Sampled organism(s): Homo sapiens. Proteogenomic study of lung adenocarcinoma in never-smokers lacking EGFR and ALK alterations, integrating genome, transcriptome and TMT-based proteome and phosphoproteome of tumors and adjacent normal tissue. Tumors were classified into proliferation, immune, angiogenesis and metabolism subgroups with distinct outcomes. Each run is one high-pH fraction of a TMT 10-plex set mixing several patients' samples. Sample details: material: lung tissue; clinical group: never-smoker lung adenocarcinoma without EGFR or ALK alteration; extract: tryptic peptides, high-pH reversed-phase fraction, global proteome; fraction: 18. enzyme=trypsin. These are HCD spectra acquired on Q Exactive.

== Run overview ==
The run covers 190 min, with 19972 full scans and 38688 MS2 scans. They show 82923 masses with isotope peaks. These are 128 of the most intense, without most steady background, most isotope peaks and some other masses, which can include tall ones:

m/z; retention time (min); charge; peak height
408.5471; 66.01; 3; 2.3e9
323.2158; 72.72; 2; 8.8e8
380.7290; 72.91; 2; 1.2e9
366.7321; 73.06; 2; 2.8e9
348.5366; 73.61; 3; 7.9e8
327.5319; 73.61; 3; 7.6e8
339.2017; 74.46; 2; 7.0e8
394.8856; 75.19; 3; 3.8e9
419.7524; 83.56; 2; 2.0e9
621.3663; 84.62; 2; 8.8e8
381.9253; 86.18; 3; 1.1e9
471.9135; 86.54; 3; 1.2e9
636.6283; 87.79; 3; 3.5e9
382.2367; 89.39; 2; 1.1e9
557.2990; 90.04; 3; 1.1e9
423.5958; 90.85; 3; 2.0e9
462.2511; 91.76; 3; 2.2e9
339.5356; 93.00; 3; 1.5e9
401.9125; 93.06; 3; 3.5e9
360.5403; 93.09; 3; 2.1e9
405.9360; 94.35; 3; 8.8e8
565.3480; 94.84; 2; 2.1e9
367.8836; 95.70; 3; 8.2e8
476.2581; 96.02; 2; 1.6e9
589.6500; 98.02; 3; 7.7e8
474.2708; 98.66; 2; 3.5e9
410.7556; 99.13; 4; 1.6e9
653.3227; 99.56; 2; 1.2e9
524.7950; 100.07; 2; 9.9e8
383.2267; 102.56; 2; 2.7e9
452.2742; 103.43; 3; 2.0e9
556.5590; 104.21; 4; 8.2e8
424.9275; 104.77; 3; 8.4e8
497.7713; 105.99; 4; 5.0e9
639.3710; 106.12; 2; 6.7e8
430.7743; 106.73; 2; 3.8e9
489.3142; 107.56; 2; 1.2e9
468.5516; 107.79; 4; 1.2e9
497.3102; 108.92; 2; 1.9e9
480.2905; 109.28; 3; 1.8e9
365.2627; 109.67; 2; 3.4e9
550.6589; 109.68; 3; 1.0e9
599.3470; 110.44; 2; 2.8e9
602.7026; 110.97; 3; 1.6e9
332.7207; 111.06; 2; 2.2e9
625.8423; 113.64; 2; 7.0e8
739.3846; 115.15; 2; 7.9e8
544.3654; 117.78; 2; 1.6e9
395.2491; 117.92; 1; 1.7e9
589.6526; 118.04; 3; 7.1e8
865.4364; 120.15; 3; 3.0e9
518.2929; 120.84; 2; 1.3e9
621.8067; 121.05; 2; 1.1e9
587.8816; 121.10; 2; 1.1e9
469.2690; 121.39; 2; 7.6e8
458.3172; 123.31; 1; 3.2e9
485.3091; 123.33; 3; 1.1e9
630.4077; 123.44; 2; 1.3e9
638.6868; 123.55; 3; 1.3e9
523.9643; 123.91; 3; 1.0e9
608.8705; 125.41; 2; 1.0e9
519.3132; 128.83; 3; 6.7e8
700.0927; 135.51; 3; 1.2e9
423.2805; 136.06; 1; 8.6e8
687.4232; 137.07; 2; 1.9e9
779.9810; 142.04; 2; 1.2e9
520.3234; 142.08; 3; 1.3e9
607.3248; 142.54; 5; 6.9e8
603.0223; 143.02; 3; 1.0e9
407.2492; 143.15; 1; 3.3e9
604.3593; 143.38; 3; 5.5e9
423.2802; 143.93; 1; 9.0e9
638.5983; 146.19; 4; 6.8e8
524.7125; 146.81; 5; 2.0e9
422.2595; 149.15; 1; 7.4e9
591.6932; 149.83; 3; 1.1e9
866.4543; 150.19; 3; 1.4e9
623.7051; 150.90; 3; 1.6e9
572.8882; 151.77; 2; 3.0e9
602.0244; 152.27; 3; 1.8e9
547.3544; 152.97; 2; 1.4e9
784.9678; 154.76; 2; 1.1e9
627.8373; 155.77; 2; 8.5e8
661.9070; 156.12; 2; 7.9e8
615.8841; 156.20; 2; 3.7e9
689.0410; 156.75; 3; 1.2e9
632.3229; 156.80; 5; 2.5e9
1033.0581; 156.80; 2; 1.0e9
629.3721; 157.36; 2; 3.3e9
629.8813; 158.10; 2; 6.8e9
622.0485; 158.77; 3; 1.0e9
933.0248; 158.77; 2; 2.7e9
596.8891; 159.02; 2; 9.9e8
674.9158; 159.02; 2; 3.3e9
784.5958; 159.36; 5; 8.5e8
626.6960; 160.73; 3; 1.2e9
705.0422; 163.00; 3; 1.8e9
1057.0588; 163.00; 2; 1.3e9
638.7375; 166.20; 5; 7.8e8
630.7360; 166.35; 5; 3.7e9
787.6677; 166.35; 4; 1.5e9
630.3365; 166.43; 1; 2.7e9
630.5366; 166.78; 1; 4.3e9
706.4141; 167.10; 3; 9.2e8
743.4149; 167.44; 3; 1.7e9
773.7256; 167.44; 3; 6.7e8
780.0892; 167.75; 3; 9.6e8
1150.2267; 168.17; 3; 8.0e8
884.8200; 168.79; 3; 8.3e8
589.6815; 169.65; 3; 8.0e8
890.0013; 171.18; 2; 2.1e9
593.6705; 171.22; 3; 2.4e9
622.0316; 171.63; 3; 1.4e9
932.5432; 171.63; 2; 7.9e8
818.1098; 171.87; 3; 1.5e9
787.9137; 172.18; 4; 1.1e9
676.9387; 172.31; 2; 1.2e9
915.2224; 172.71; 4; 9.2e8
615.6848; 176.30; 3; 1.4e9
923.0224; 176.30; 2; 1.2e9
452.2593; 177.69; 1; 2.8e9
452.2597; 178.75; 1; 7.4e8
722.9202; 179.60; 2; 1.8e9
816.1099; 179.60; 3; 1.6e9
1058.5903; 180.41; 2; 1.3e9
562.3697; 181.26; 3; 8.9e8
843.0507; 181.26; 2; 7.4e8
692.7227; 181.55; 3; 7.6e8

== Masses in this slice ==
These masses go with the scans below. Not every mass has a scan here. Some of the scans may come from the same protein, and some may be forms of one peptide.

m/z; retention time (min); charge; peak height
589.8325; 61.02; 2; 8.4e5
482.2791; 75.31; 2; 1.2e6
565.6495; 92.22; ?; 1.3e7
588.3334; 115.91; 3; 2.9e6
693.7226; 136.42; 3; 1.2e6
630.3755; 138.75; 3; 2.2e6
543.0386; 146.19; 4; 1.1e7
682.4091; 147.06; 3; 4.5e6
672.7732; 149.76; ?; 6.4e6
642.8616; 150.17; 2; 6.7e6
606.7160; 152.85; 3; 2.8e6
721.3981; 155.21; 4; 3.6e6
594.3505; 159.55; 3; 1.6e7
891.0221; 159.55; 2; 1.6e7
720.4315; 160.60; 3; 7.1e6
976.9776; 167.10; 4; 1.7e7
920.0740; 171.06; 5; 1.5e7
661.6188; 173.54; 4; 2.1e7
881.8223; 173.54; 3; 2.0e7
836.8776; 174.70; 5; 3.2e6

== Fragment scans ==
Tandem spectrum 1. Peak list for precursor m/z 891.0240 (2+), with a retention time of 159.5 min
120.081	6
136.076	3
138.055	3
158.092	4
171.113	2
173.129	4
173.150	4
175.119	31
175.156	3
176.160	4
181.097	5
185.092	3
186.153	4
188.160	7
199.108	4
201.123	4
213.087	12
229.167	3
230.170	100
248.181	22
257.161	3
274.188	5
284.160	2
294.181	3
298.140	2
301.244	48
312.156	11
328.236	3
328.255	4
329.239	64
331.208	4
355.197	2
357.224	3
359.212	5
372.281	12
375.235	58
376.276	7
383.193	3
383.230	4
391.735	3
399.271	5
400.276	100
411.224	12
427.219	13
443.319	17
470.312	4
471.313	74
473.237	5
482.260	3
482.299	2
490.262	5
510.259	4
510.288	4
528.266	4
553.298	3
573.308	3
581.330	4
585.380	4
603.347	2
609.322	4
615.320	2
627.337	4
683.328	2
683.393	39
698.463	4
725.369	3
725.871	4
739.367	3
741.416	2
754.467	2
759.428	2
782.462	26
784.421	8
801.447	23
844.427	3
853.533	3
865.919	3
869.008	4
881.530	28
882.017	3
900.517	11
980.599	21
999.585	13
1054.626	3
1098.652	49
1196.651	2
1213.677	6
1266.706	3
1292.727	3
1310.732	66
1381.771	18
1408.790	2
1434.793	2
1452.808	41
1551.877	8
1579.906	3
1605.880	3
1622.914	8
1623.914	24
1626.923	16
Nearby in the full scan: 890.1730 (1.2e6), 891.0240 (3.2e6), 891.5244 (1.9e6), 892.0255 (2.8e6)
Putative peptide: [+229.1629]-VAAPDVVVPTLDTVR
Reliability: near certain
Alternatives: none in contention
From: Cytoplasmic dynein 1 heavy chain 1 (DYNC1H1, Q14204)
Assigned peaks:
ion	m/z
b2	400.276
cleaved tag	230.170
b3	471.313
y12	1310.732
b1	329.239
y3	375.235
y10	1098.652
a1	301.244
y14	1452.808
b5	683.393
y1	175.119
b7	881.530
b6	782.462
y7	801.447
b8	980.599
y13	1381.771
a3	443.319
int PTLD	427.219
y9	999.585
a2	372.281
int PD	213.087
int PDVV	411.224
int PDV	312.156
y8	900.517
y7-NH3	784.421
y11	1213.677
y4	490.262
y2	274.188
y4-NH3	473.237
int PT-H2O	181.097
y1-NH3	158.092
int PTLDTV	627.337
int PT	199.108
int TV-CO	173.129
int TV	201.123
int PTLDT	528.266
y12-H2O	1292.727
y2-NH3	257.161
a7	853.533
int PD-CO	185.092
int APDV	383.193
precursor-H2O^2+	882.017
y3-H2O	357.224
y11-NH3	1196.651
y5	603.347
int PT-CO	171.113
a6	754.467
y14-H2O	1434.793

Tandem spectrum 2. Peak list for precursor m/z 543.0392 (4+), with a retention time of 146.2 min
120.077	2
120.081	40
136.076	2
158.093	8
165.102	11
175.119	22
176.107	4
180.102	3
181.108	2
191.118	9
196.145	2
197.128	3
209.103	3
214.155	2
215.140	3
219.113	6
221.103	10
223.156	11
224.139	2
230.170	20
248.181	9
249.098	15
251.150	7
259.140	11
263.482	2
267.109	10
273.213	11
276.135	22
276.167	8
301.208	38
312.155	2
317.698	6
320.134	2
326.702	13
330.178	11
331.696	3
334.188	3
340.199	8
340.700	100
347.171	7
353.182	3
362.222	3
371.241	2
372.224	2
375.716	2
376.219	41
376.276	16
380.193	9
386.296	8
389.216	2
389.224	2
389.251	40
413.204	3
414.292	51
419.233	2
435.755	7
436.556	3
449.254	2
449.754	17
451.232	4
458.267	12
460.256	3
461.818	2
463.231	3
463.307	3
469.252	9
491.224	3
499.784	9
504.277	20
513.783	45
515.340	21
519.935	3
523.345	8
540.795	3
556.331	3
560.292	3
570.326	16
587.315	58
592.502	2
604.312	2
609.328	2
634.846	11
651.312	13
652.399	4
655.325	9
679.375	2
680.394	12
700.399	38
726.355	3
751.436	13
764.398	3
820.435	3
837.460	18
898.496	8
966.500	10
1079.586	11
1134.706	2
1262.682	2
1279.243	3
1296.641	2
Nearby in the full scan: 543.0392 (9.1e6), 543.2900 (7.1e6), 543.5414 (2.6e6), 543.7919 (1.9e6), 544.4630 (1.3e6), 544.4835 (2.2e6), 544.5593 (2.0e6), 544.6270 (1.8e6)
Putative peptide: [+229.1629]-ALEHAFQLEHIM[+15.9949]DLTR
Reliability: near certain
Alternatives: none in contention
From: Cytoplasmic dynein 1 heavy chain 1 (DYNC1H1, Q14204)
Assigned peaks:
ion	m/z
b4^2+	340.700
y5-CH4SO	587.315
b2	414.292
b7^2+	513.783
b5^2+	376.219
y3	389.251
imm. F	120.081
b1	301.208
y6-CH4SO	700.399
int FQ	276.135
y1	175.119
a3	515.340
y4	504.277
cleaved tag	230.170
y7-CH4SO	837.460
b6^2+	449.754
b8^2+	570.326
int EH-H2O	249.098
b5	751.436
y5	651.312
b4	680.394
b9^2+	634.846
a1	273.213
y2-NH3	259.140
y9-CH4SO	1079.586
int HI-CO	223.156
int EH	267.109
y8-CH4SO	966.500
int AF-CO	191.118
int LEH	380.193
b10^3+	469.252
a2	386.296
y1-NH3	158.093
y2	276.167
b6	898.496
int HI	251.150
int AFQ	347.171
int AF	219.113
a4	652.399
y7^2+	451.232
y6	764.398
int LT	215.140
int LT-H2O	197.128
int AFQL	460.256
b4-H2O^2+	331.696
int HA	209.103
y7-CH4SO^2+	419.233
int HA-CO	181.108
y3-NH3	372.224
int FQL	389.216
y3-H2O	371.241

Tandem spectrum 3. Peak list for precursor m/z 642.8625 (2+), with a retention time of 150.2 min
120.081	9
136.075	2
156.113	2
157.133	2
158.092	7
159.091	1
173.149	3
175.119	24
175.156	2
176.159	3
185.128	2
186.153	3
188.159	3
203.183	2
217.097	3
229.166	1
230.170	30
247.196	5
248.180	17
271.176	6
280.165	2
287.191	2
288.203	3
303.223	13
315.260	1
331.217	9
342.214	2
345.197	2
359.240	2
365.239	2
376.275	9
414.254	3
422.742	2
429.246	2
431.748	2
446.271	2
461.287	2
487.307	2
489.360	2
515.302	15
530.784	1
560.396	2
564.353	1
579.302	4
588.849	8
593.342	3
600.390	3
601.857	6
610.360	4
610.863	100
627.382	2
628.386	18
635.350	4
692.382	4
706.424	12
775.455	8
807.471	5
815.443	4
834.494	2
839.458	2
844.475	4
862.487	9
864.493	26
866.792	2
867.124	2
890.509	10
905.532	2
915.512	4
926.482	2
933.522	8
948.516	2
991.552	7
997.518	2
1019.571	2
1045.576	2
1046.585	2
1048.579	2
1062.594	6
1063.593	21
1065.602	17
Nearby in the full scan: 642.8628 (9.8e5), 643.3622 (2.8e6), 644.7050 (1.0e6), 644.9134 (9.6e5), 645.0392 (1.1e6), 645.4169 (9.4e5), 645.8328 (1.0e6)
Putative peptide: [+229.1629]-TM[+15.9949]TLFSALR
Reliability: near certain
Alternatives: none in contention
From: Cytoplasmic dynein 1 heavy chain 1 (DYNC1H1, Q14204)
Assigned peaks:
ion	m/z
precursor-CH4SO^2+	610.863
cleaved tag	230.170
y1	175.119
b4-CH4SO	628.386
b3-CH4SO	515.302
a1	303.223
y6	706.424
y8-CH4SO	890.509
imm. F	120.081
b6-CH4SO	862.487
b1	331.217
b7-CH4SO	933.522
b5-CH4SO	775.455
y1-NH3	158.092
y2-NH3	271.176
y7	807.471
b3	579.302
b4	692.382
b2-CH4SO	414.254
y5	593.342
y2	288.203
y3-NH3	342.214
y3	359.240
y4	446.271
y4-NH3	429.246
b5	839.458
b6	926.482
b7	997.518

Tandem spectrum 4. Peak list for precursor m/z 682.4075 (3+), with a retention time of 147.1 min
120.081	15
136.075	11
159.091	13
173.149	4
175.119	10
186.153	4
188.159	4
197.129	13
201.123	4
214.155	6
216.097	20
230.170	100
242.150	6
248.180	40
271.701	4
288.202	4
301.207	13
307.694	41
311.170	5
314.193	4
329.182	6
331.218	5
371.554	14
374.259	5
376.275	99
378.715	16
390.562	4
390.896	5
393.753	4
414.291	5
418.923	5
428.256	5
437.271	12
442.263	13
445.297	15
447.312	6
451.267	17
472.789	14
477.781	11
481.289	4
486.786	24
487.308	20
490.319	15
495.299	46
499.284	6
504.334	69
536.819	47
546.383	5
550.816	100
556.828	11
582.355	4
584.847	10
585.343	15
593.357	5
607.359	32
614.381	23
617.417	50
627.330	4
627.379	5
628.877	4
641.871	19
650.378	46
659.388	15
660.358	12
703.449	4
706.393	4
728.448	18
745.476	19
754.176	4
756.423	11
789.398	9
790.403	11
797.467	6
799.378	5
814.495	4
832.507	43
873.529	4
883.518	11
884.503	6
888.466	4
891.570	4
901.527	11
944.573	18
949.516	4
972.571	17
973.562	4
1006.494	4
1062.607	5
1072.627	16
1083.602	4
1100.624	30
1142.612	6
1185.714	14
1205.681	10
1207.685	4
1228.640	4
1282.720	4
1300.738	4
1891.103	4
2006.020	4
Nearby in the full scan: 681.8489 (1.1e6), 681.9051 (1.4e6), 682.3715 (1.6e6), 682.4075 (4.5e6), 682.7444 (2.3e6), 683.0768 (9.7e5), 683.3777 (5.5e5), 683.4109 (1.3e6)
Putative peptide: [+229.1629]-RIDSLSAQLSQLQK[+229.1629]
Reliability: near certain
Alternatives: none in contention
From: Prelamin-A/C (LMNA, P02545)
Assigned peaks:
ion	m/z
b8^2+	550.816
cleaved tag	230.170
y1	376.275
y2	504.334
y3	617.417
y5	832.507
b3^2+	307.694
b9^2+	607.359
b8	1100.624
b7^2+	486.786
b3	614.381
int SQ	216.097
y2-NH3	487.308
b10-H2O^2+	641.871
y4	745.476
a7	944.573
y4-NH3	728.448
b6^2+	451.267
b7	972.571
a8	1072.627
b6-H2O^2+	442.263
b6-H2O	883.518
b7-H2O^2+	477.781
b6	901.527
int QL-CO	214.155
int QL	242.150
int QLS	329.182
b5-NH3	797.467
b6-NH3	884.503
int QLS-H2O	311.170
b8-NH3	1083.602
b5	814.495
b10-H2O	1282.720
b10	1300.738
a6	873.529
int SL	201.123
b11-NH3^2+	706.393

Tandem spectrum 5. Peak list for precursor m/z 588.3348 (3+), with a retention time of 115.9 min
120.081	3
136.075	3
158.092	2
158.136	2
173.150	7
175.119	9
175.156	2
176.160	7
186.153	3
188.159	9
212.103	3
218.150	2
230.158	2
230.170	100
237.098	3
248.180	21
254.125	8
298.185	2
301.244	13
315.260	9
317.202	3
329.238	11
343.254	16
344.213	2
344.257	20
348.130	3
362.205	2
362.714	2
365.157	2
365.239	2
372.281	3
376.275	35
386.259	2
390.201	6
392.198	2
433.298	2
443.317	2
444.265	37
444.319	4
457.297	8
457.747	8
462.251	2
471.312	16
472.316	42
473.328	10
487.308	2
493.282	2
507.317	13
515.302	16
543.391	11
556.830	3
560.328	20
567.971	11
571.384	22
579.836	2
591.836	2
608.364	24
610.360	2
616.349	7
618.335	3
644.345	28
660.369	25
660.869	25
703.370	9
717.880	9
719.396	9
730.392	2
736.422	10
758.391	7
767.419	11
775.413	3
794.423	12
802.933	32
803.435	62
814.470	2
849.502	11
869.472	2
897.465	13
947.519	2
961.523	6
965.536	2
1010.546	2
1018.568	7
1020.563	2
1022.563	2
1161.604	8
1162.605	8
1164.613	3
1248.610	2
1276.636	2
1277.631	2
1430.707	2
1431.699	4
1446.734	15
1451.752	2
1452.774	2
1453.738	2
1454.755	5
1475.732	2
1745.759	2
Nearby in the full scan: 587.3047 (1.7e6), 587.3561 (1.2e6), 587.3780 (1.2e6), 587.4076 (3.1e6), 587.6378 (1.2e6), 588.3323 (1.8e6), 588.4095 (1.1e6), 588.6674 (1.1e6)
Putative peptide: [+229.1629]-VDAENRLQTMK[+229.1629]
Reliability: near certain
Alternatives: none in contention
From: Prelamin-A/C (LMNA, P02545)
Assigned peaks:
ion	m/z
cleaved tag	230.170
b2	444.265
y1	376.275
b4	644.345
y9^2+ iso1	660.869
y9^2+	660.369
y3	608.364
y7^2+	560.328
b3	515.302
b6-NH3	897.465
y2	507.317
a1	301.244
b1	329.238
y5	849.502
y4	736.422
y4-NH3	719.396
y10^2+	717.880
b6^2+	457.747
a4	616.349
b5	758.391
b7-NH3	1010.546
a3	487.308
a5	730.392

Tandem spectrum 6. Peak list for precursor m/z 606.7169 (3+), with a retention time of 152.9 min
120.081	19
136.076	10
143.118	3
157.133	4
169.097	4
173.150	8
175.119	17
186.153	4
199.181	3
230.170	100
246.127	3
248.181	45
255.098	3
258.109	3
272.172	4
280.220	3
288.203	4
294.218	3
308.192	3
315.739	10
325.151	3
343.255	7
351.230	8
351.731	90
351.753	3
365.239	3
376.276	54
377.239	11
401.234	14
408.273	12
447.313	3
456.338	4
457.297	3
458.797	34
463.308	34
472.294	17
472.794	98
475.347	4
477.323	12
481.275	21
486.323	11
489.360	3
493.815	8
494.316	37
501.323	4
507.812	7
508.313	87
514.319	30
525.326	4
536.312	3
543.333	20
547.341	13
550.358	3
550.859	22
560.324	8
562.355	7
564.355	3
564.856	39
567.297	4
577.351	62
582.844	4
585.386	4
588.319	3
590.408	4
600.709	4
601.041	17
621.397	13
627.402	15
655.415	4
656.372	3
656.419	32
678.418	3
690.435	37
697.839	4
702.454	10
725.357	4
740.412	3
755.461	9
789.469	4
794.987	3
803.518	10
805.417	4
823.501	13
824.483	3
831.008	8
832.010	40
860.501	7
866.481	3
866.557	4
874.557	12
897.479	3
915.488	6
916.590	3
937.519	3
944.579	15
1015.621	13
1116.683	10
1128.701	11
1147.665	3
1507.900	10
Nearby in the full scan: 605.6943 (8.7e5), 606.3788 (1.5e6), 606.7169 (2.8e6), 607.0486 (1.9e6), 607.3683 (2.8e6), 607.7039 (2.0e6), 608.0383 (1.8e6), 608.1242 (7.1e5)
Putative peptide: [+229.1629]-K[+229.1629]DLEALLNSK[+229.1629]
Reliability: near certain
Alternatives: none in contention
From: Prelamin-A/C (LMNA, P02545)
Assigned peaks:
ion	m/z
cleaved tag	230.170
b4^2+	472.794
b2^2+	351.731
b5^2+	508.313
y3	577.351
y1	376.276
b6^2+	564.856
y4	690.435
y2	463.308
precursor-NH3^3+	601.041
b4	944.579
b7^2+	621.397
b5	1015.621
b3^2+	408.273
y6	874.557
b6	1128.701
b2	702.454
y5	803.518
y8	1116.683
y3-NH3	560.324
precursor-H2O^3+	600.709
b8^2+	678.418
b1^2+	294.218
a4	916.590

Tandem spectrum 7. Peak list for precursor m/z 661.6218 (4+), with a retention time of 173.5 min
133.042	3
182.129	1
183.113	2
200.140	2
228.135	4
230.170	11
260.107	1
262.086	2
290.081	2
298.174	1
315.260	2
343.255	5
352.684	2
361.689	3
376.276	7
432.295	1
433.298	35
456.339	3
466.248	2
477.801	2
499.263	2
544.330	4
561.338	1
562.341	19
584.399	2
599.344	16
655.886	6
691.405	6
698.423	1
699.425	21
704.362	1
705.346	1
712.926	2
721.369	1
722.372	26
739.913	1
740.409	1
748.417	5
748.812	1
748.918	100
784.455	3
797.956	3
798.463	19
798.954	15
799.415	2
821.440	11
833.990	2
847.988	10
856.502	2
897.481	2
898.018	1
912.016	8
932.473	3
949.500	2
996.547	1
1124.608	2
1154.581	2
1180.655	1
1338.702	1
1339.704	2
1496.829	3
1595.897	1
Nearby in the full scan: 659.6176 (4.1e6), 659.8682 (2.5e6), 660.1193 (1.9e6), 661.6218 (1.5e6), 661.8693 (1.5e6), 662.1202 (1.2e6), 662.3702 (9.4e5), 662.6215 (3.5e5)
Putative peptide: [+229.1629]-LLQDVRQDLADVVQVC[+57.0215]EGK[+229.1629]
Reliability: near certain
Alternatives: none in contention
From: Cytoplasmic dynein 1 heavy chain 1 (DYNC1H1, Q14204)
Assigned peaks:
ion	m/z
b11^2+	748.918
y2	433.298
y4	722.372
b4	699.425
y3	562.341
b8^2+	599.344
cleaved tag	230.170
y5	821.440
b13^2+	847.988
b14^2+	912.016
y1	376.276
b9^2+	655.886
b10^2+	691.405
b1	343.255
y3-H2O	544.330
int VQ	228.135
b2	456.339
y4^2+	361.689
imm. C(cam)	133.042
b11	1496.829
y6-NH3	932.473
int C[+57.0215]E-CO	262.086
int QDVR	499.263
y4-H2O^2+	352.684
a1	315.260
y6	949.500
int VQ-CO	200.140
int C[+57.0215]E	290.081
b3	584.399
y6-H2O^2+	466.248
b6^2+	477.801
b11-NH3^2+	740.409
y4-NH3	705.346
b11-H2O^2+	739.913
b8-NH3	1180.655
int VC[+57.0215]	260.107
b12	1595.897
y4-H2O	704.362

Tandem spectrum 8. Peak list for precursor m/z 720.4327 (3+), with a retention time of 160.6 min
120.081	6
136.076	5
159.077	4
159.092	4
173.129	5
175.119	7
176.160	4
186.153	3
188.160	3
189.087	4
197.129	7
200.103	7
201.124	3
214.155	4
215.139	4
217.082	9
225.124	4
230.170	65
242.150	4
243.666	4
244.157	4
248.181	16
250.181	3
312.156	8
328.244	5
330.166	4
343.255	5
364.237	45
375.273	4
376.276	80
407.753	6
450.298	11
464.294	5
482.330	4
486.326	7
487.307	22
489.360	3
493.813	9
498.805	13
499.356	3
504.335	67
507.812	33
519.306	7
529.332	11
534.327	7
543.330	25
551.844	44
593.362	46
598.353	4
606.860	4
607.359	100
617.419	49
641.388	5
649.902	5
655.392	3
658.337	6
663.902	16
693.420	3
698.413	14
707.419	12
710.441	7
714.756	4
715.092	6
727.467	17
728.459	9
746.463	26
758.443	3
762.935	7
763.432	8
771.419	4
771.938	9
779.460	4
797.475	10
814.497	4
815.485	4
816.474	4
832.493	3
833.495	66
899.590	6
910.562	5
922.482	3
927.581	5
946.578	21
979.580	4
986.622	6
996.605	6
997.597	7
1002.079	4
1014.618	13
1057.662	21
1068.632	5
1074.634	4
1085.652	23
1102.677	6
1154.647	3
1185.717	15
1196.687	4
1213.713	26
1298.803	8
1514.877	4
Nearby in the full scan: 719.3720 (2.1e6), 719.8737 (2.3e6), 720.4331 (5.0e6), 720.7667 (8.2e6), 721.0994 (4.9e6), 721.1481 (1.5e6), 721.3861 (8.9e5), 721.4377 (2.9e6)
Compared with scan 4, the neutral mass is about 114.08 Da heavier. The peaks in common include that scan's y1, y2 and y3. Moved by the same mass: scan 4's y5 to 946.578 (y6 here).
Putative peptide: [+229.1629]-IRIDSLSAQLSQ[+0.9840]LQK[+229.1629]
Reliability: near certain
Alternatives: none in contention
From: Prelamin-A/C (LMNA, P02545)
Assigned peaks:
ion	m/z
b9^2+	607.359
y1	376.276
y2	504.335
y5	833.495
cleaved tag	230.170
y3	617.419
b4^2+	364.237
b7^2+	507.812
b9	1213.713
y4	746.463
b8^2+	543.330
b8	1085.652
y2-NH3	487.307
a8	1057.662
y6	946.578
b4	727.467
b10^2+	663.902
a9	1185.717
b11-H2O^2+	698.413
b7-H2O^2+	498.805
b7	1014.618
b11^2+	707.419
b5-NH3	797.475
b12^2+	771.938
int SQ[+0.9840]	217.082
b12-NH3^2+	763.432
int LSQ[+0.9840]-H2O	312.156
y2-H2O	486.326
b4-NH3	710.441
b12-H2O^2+	762.935
b7-NH3	997.597
b8-H2O^2+	534.327
int AQ	200.103
a7	986.622
b5^2+	407.753
b7-H2O	996.605
a6	899.590
precursor-NH3^3+ iso1	715.092
b6^2+	464.294
b1	343.255
b6-NH3	910.562
b6	927.581
int SL-CO	173.129
b8-NH3	1068.632
b9-H2O^2+	598.353
b9-NH3	1196.687
int LSQ[+0.9840]	330.166
int QL-CO	214.155
y2-NH3^2+	244.157
int SQ[+0.9840]-CO	189.087
b2-NH3	482.330
y5-H2O	815.485
int QL	242.150
int SA	159.077
y7	1074.634
b5	814.497
y5-NH3	816.474
precursor-NH3^3+	714.756
b2^2+	250.181
int SL	201.124
b10-NH3^2+	655.392
b2	499.356

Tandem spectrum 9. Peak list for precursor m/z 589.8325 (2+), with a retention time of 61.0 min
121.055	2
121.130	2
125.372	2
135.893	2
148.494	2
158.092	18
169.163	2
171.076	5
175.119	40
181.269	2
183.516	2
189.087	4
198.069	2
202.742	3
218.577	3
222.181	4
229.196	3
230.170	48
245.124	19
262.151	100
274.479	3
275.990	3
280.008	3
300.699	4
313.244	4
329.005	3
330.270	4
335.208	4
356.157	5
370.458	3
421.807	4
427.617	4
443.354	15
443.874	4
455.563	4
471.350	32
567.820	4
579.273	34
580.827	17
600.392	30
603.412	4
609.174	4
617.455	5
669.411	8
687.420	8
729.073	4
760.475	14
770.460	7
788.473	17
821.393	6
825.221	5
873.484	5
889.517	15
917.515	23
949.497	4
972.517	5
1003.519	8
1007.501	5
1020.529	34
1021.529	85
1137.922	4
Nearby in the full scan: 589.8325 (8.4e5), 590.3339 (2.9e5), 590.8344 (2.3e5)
Putative peptide: [+229.1629]-KLESTESR
Reliability: likely
Alternatives: K[+229.1629]LESTESR, long shot
From: Prelamin-A/C (LMNA, P02545)
Assigned peaks, assuming the first:
ion	m/z
y2	262.151
cleaved tag	230.170
y1	175.119
y5	579.273
b2	471.350
b3	600.392
b6	917.515
y2-NH3	245.124
y1-NH3	158.092
precursor-H2O^2+	580.827
b5	788.473
a2	443.354
a6	889.517
a5	760.475
b4	687.420
b4-H2O	669.411
b5-H2O	770.460
y7	821.393
int ST-H2O	171.076
int ST	189.087
a1	330.270
b4-H2O^2+	335.208

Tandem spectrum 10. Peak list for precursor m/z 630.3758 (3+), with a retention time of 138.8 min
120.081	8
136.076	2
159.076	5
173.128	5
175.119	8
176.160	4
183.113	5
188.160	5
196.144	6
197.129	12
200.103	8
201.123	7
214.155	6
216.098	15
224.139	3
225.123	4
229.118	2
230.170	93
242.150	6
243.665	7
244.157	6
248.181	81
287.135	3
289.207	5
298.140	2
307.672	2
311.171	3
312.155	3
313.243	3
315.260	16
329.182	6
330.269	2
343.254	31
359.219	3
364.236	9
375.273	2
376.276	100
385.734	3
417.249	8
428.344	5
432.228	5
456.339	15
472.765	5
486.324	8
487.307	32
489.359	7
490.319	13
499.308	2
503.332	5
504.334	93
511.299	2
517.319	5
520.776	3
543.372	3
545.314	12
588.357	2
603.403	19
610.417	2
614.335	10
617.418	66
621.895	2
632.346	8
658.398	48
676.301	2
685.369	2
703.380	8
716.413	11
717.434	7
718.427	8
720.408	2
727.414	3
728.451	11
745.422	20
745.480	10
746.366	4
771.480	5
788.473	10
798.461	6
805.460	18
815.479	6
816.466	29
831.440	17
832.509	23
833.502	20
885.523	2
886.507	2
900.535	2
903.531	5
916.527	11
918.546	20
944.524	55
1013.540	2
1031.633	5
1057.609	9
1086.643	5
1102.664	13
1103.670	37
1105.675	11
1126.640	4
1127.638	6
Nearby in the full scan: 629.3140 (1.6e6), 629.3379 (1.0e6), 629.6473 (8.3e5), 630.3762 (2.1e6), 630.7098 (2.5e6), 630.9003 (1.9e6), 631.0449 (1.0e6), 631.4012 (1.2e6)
Against scan 4, this peptide measures about 156.10 Da lighter. Shared peaks include that scan's y1, y2, y3, y4 and y5. Moved by the same mass: that scan's b5 to 658.398 (b4 here), b6 to 745.422 (b5 here), b7 to 816.466 (b6 here), b8 to 944.524 (b7 here).
Putative peptide: [+229.1629]-IDSLSAQLSQLQK[+229.1629]
Reliability: near certain
Alternatives: none in contention
From: Prelamin-A/C (LMNA, P02545)
Assigned peaks:
ion	m/z
y1	376.276
cleaved tag	230.170
y2	504.334
y3	617.418
b7	944.524
b4	658.398
y2-NH3	487.307
b1	343.254
b6	816.466
y5	832.509
b5	745.422
a1	315.260
int SQ	216.098
b3	545.314
a7	916.527
y4-NH3	728.451
y4	745.480
a6	788.473
b8	1057.609
y2-H2O	486.324
int AQ	200.103
int SL	201.123
a5	717.434
int QLS	329.182
y2-NH3^2+	244.157
int QL	242.150
int QL-CO	214.155
y5-NH3	815.479
b6-H2O	798.461
a3	517.319
int SA	159.076
int SL-H2O	183.113
int SL-CO	173.128
b9-H2O	1126.640
int SAQ	287.135
b5-H2O	727.414
int QLS-H2O	311.171
Looks chimeric with: [+229.1629]-LISDINK[+229.1629], charge 2, m/z 630.90; its peaks: b2 456.339, y2 490.319, b3 543.372, y3 603.403, y4 718.427, b5 771.480, y5 805.460, b6 885.523, y6 918.546

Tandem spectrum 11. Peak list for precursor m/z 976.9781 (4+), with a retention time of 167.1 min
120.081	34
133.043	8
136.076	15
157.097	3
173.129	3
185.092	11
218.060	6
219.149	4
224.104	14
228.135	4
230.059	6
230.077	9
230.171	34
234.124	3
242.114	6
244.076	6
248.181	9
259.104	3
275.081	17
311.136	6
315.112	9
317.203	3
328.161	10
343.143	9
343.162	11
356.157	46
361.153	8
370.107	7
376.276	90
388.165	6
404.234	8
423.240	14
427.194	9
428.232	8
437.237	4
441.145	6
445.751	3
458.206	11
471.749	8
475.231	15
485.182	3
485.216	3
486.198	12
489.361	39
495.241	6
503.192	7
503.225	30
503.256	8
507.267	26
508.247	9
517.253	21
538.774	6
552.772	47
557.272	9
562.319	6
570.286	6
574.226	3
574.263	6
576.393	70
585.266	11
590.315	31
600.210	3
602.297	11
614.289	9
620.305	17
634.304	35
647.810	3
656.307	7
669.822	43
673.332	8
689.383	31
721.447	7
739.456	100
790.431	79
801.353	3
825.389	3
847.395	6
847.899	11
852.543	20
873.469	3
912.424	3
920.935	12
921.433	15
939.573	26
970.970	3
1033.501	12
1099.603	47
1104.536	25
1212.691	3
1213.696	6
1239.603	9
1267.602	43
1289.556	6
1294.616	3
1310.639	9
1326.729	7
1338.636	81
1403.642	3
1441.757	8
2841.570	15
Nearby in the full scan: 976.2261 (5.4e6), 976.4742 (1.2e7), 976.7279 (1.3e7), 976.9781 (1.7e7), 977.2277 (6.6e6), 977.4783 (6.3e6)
Putative peptide: [+229.1629]-SSWVM[+15.9949]TC[+57.0215]AYAPSGNFVAC[+57.0215]GGLDNIC[+57.0215]SIYSLK[+229.1629] selected as M+2
Reliability: likely
Alternatives: [+229.1629]-SSWVM[+15.9949]TC[+57.0215]AYAPSGN[+0.9840]FVAC[+57.0215]GGLDNIC[+57.0215]SIYSLK[+229.1629] selected as M+1, long shot
From: Guanine nucleotide-binding protein G(I)/G(S)/G(T) subunit beta-2 (GNB2, P62879)
Assigned peaks, assuming the first:
ion	m/z
y4	739.456
y1	376.276
b10-CH4SO	1338.636
y3	576.393
y7	1099.603
int PSGN	356.157
b9-CH4SO	1267.602
y2	489.361
cleaved tag	230.171
imm. F	120.081
b3	590.315
b4	689.383
int PSGNF	503.225
y6	939.573
b8-CH4SO	1104.536
y5	852.543
int C[+57.0215]GG	275.081
imm. Y	136.076
int PSG-H2O	224.104
b7-CH4SO	1033.501
int LDN	343.162
int PSGNFV	602.297
int IC[+57.0215]S-H2O	343.143
imm. C(cam)	133.043
int IC[+57.0215]S	361.153
y10	1441.757
b2	404.234
y4-H2O	721.447
int DNIC[+57.0215]	503.192
y9	1326.729
a3	562.319
int PSG	242.114
y8 iso1	1213.696
int NIC[+57.0215]	388.165
int GGL	228.135
b1	317.203
y8	1212.691
b6-CH4SO	873.469
int SGN	259.104

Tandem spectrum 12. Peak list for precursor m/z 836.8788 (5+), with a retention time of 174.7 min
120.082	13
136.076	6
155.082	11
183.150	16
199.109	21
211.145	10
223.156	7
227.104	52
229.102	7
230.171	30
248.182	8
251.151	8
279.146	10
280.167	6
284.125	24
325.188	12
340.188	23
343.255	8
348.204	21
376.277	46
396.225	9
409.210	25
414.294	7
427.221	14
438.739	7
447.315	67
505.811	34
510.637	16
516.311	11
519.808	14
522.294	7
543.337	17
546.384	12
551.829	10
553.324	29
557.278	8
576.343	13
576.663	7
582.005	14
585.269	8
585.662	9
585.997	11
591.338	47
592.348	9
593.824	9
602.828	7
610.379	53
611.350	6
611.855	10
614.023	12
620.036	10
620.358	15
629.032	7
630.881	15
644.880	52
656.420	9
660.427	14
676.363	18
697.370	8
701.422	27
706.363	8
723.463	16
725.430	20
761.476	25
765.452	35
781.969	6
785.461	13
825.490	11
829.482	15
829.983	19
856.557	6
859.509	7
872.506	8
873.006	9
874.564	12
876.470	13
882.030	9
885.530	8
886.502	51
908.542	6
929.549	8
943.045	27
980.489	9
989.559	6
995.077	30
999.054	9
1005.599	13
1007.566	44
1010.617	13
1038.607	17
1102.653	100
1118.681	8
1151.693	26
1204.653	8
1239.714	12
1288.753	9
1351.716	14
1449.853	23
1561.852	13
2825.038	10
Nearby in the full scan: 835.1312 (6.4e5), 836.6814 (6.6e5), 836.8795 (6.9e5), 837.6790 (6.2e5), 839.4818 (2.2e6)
Putative peptide: [+229.1629]-IAELEM[+15.9949]GLLHLQQNIEIPEISLPIHPMITNVAK[+229.1629] selected as M+1
Reliability: likely
Alternatives: [+229.1629]-IAELEM[+15.9949]GLLHLQQN[+0.9840]IEIPEISLPIHPMITNVAK[+229.1629], long shot
From: Cytoplasmic dynein 1 heavy chain 1 (DYNC1H1, Q14204)
Assigned peaks, assuming the first:
ion	m/z
y8	1102.653
y2	447.315
y1	376.277
y16^2+	995.077
cleaved tag	230.171
y17^3+	701.422
b9-CH4SO	1151.693
y5	761.476
int EIP	340.188
y11	1449.853
int PIH	348.204
y11^2+	725.430
b3	543.337
b8-CH4SO	1038.607
y9^2+	620.358
y4	660.427
int PEIS	427.221
b5	785.461
y7	1005.599
y9	1239.714
y3	546.384
y6	874.564
y13^2+	825.490
y9-H2O^2+ iso1	611.855
y8^2+	551.829
b4	656.420
b10-CH4SO	1288.753
y14^2+	882.030
b1	343.255
int PMITN	557.278
b2	414.294
y9-H2O^2+	611.350
y6-H2O	856.557
y12^2+	781.969

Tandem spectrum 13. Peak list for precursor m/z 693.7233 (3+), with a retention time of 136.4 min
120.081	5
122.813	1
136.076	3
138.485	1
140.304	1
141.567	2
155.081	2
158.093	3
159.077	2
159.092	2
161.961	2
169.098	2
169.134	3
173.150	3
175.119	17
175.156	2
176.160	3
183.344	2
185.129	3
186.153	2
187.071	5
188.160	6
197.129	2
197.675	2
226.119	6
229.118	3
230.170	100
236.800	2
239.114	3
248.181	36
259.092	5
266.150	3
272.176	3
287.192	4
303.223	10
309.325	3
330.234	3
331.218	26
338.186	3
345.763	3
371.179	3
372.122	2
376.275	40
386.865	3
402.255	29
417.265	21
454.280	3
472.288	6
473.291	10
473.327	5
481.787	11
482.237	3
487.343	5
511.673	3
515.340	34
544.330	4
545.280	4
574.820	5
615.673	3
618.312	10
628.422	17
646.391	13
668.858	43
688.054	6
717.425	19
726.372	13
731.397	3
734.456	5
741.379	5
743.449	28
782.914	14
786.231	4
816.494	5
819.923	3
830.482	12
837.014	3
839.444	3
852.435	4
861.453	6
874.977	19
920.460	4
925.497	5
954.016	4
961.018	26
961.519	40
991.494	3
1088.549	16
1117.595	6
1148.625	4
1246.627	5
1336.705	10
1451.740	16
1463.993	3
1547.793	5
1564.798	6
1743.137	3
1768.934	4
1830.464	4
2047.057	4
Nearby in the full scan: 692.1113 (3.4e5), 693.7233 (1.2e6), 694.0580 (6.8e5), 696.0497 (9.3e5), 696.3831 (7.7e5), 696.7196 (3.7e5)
Putative peptide: [+229.1629]-TALIN[+0.9840]STGEEVAMRK[+229.1629]
Reliability: near certain
Alternatives: none in contention
From: Prelamin-A/C (LMNA, P02545)
Assigned peaks:
ion	m/z
cleaved tag	230.170
y10^2+	668.858
y1	376.275
b3	515.340
b2	402.255
b5	743.449
b1	331.218
y5^2+	417.265
y4-NH3	717.425
y14^2+	874.977
b4	628.422
y11	1451.740
y12^2+	782.914
y3-NH3	646.391
y11^2+	726.372
b6	830.482
y6^2+	481.787
a1	303.223
y10	1336.705
b9	1117.595
y12	1564.798
precursor-NH3^3+	688.054
int EE	259.092
y4	734.456
y5-NH3	816.494
b13	1547.793
b10	1246.627
a3	487.343
y8^2+	574.820
int GE	187.071
y8	1148.625
b14^2+	852.435
y13^2+	839.444
int AL	185.129
int IN[+0.9840]	229.118
int TG	159.077

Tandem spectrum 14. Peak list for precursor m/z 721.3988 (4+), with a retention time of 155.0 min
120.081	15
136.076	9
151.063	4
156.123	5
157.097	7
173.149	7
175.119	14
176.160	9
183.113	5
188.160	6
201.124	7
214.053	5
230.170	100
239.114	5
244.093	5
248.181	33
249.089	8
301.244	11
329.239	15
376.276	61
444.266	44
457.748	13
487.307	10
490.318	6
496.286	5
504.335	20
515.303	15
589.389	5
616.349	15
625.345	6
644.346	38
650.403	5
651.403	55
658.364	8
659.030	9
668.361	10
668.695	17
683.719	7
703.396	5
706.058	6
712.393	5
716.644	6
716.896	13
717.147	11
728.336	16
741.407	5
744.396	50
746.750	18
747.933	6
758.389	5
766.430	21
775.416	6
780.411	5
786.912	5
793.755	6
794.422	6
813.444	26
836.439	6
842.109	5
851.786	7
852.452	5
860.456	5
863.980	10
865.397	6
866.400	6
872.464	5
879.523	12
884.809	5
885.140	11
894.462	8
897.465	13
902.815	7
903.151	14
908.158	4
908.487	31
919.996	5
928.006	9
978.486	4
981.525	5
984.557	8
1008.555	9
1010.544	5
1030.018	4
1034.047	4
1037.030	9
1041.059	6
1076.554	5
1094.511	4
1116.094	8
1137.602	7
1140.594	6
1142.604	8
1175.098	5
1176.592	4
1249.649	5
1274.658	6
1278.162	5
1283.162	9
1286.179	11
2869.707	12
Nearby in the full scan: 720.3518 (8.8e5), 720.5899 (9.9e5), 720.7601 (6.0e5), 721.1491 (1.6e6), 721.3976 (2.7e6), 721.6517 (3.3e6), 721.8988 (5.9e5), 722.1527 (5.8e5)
Putative peptide: [+229.1629]-VDAENRLQTMK[+229.1629]EELDFQK[+229.1629] selected as M+1
Reliability: near certain
Alternatives: none in contention
From: Prelamin-A/C (LMNA, P02545)
Assigned peaks:
ion	m/z
cleaved tag	230.170
y1	376.276
y3	651.403
b15^3+	744.396
b2	444.266
b4	644.346
y4	766.430
y2	504.335
y14^3+	746.750
b13^3+ iso1	668.695
imm. F	120.081
b3	515.303
b1	329.239
a4	616.349
precursor-NH3^4+	716.896
b6-NH3	897.465
b6^2+	457.748
y5	879.523
a1	301.244
precursor-NH3^4+ iso1	717.147
b13^3+	668.361
y10^2+	863.980
a3	487.307
y6	1008.555
y11^2+	928.006
b15^2+	1116.094
y12^2+	984.557
y7	1137.602
y17^3+	851.786
precursor-H2O^4+	716.644
y8^2+	747.933
b12^3+	625.345
b14^3+	706.058
b5	758.389
int EN	244.093
b7-NH3	1010.544

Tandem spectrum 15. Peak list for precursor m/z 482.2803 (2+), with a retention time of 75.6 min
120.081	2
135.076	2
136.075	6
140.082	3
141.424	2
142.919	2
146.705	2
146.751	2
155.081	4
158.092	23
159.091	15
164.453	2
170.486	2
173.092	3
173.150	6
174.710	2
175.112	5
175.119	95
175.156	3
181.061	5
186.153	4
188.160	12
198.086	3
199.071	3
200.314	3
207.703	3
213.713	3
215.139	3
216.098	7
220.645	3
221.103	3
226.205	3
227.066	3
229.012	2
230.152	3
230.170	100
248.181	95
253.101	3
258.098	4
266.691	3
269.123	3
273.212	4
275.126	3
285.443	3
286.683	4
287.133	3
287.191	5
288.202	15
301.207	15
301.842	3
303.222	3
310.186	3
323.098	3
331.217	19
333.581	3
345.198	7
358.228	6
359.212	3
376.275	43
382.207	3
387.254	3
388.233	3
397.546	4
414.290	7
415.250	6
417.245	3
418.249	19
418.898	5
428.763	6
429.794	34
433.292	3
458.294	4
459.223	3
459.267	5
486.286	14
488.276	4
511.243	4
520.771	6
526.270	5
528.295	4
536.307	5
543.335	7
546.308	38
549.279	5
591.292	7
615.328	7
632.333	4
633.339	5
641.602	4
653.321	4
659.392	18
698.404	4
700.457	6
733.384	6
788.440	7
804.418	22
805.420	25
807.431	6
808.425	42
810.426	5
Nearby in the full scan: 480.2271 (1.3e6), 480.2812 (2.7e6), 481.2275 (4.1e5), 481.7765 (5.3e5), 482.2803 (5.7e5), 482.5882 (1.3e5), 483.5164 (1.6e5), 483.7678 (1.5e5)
Putative peptide: [+229.1629]-TGSAELR selected as M+1
Reliability: likely
Alternatives: [+229.1629]-TSAGSRR, long shot
Assigned peaks, assuming the first:
ion	m/z
cleaved tag	230.170
y1	175.119
b4	546.308
y1-NH3	158.092
b1	331.217
y2	288.202
b6	788.440
int GSA	216.098
y6 iso1	633.339
b4-H2O	528.295
y4	488.276
y6	632.333
a1	303.222
y3	417.245
b2	388.233
int GSA-H2O	198.086

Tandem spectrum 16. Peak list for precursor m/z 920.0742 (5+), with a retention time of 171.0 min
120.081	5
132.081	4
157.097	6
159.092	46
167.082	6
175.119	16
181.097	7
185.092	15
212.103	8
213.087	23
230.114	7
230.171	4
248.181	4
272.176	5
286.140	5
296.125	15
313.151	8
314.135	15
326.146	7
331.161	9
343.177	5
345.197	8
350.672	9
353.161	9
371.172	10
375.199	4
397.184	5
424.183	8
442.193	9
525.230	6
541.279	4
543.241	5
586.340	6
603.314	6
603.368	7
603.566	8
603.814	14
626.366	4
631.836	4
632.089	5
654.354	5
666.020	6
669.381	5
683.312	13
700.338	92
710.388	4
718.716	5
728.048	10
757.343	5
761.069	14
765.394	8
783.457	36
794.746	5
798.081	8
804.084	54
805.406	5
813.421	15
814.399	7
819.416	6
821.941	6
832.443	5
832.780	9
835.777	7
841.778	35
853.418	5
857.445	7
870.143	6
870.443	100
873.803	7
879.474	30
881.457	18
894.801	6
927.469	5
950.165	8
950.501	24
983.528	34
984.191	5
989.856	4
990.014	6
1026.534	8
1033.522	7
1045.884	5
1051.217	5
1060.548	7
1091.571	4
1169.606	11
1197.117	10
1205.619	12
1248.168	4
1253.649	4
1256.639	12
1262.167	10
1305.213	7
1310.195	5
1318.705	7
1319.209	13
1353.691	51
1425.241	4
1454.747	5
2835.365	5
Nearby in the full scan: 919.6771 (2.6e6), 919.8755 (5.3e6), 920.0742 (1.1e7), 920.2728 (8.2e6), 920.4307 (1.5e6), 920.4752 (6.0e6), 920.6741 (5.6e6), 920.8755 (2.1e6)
Putative peptide: [+229.1629]-DIQM[+15.9949]PDGIRREEFVQWVELLPDTQTPSWLGLPNNAER selected as M+1
Reliability: likely
Alternatives: [+229.1629]-DIQMP[+15.9949]DGIRREEFVQWVELLPDTQTPSWLGLPNNAER selected as M+1, long shot; [+229.1629]-DIQMPDGIRREEFVQWVELLP[+15.9949]DTQTPSWLGLPNNAER selected as M+1, long shot
From: Cytoplasmic dynein 1 heavy chain 1 (DYNC1H1, Q14204)
Assigned peaks, assuming the first:
ion	m/z
y8	870.443
y6	700.338
y12	1353.691
imm. W	159.092
y9	983.528
b6-CH4SO	881.457
y1	175.119
int PDT-H2O	296.125
int PDT	314.135
y7	813.421
y6-NH3	683.312
y11	1256.639
y10	1169.606
int PSW	371.172
int PDTQ	442.193
int TQT	331.161
int PSW-H2O	353.161
y6^2+	350.672
b1	345.197
int TQT-H2O	313.151
int PNN	326.146
b3	586.340
y8-NH3	853.418
int PNNA	397.184
imm. F	120.081
int PDTQT	543.241
b4-CH4SO	669.381
int DGI	286.140
y13	1454.747
b9-H2O	1253.649
y3	375.199
cleaved tag	230.171
int PSWLG	541.279

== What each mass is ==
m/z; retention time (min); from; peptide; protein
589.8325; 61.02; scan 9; [+229.1629]-KLESTESR (site uncertain); LMNA
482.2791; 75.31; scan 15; [+229.1629]-TGSAELR selected as M+1 (uncertain); -
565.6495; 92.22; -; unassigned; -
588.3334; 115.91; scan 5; [+229.1629]-VDAENRLQTMK[+229.1629]; LMNA
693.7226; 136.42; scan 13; [+229.1629]-TALIN[+0.9840]STGEEVAMRK[+229.1629]; LMNA
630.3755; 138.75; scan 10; [+229.1629]-IDSLSAQLSQLQK[+229.1629]; LMNA
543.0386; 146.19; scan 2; [+229.1629]-ALEHAFQLEHIM[+15.9949]DLTR; DYNC1H1
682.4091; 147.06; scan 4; [+229.1629]-RIDSLSAQLSQLQK[+229.1629]; LMNA
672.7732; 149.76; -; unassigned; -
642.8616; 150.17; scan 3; [+229.1629]-TM[+15.9949]TLFSALR; DYNC1H1
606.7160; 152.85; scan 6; [+229.1629]-K[+229.1629]DLEALLNSK[+229.1629]; LMNA
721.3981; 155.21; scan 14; [+229.1629]-VDAENRLQTMK[+229.1629]EELDFQK[+229.1629] selected as M+1; LMNA
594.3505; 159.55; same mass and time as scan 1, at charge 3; [+229.1629]-VAAPDVVVPTLDTVR; DYNC1H1
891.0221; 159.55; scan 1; [+229.1629]-VAAPDVVVPTLDTVR; DYNC1H1
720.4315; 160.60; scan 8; [+229.1629]-IRIDSLSAQLSQ[+0.9840]LQK[+229.1629]; LMNA
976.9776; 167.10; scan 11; [+229.1629]-SSWVM[+15.9949]TC[+57.0215]AYAPSGNFVAC[+57.0215]GGLDNIC[+57.0215]SIYSLK[+229.1629] selected as M+2 (uncertain); GNB2
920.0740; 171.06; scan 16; [+229.1629]-DIQM[+15.9949]PDGIRREEFVQWVELLPDTQTPSWLGLPNNAER selected as M+1 (site uncertain); DYNC1H1
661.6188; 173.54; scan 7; [+229.1629]-LLQDVRQDLADVVQVC[+57.0215]EGK[+229.1629]; DYNC1H1
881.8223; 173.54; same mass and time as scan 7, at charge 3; [+229.1629]-LLQDVRQDLADVVQVC[+57.0215]EGK[+229.1629]; DYNC1H1
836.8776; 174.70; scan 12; [+229.1629]-IAELEM[+15.9949]GLLHLQQNIEIPEISLPIHPMITNVAK[+229.1629] selected as M+1 (uncertain); DYNC1H1

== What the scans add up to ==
- Scans 1, 2, 3, 7, 12 and 16: 6 peptides of Cytoplasmic dynein 1 heavy chain 1 (DYNC1H1, Q14204). These scans cover residues 186-218, 2436-2451, 2562-2576, 2602-2610, 4293-4329 and 4423-4441 of its 4646 residues.
- Scans 4, 5, 6, 8, 9, 10, 13 and 14: 8 peptides of Prelamin-A/C (LMNA, P02545). These scans cover residues 135-144, 191-208, 297-311, 420-427 and 528-542 of its 664 residues.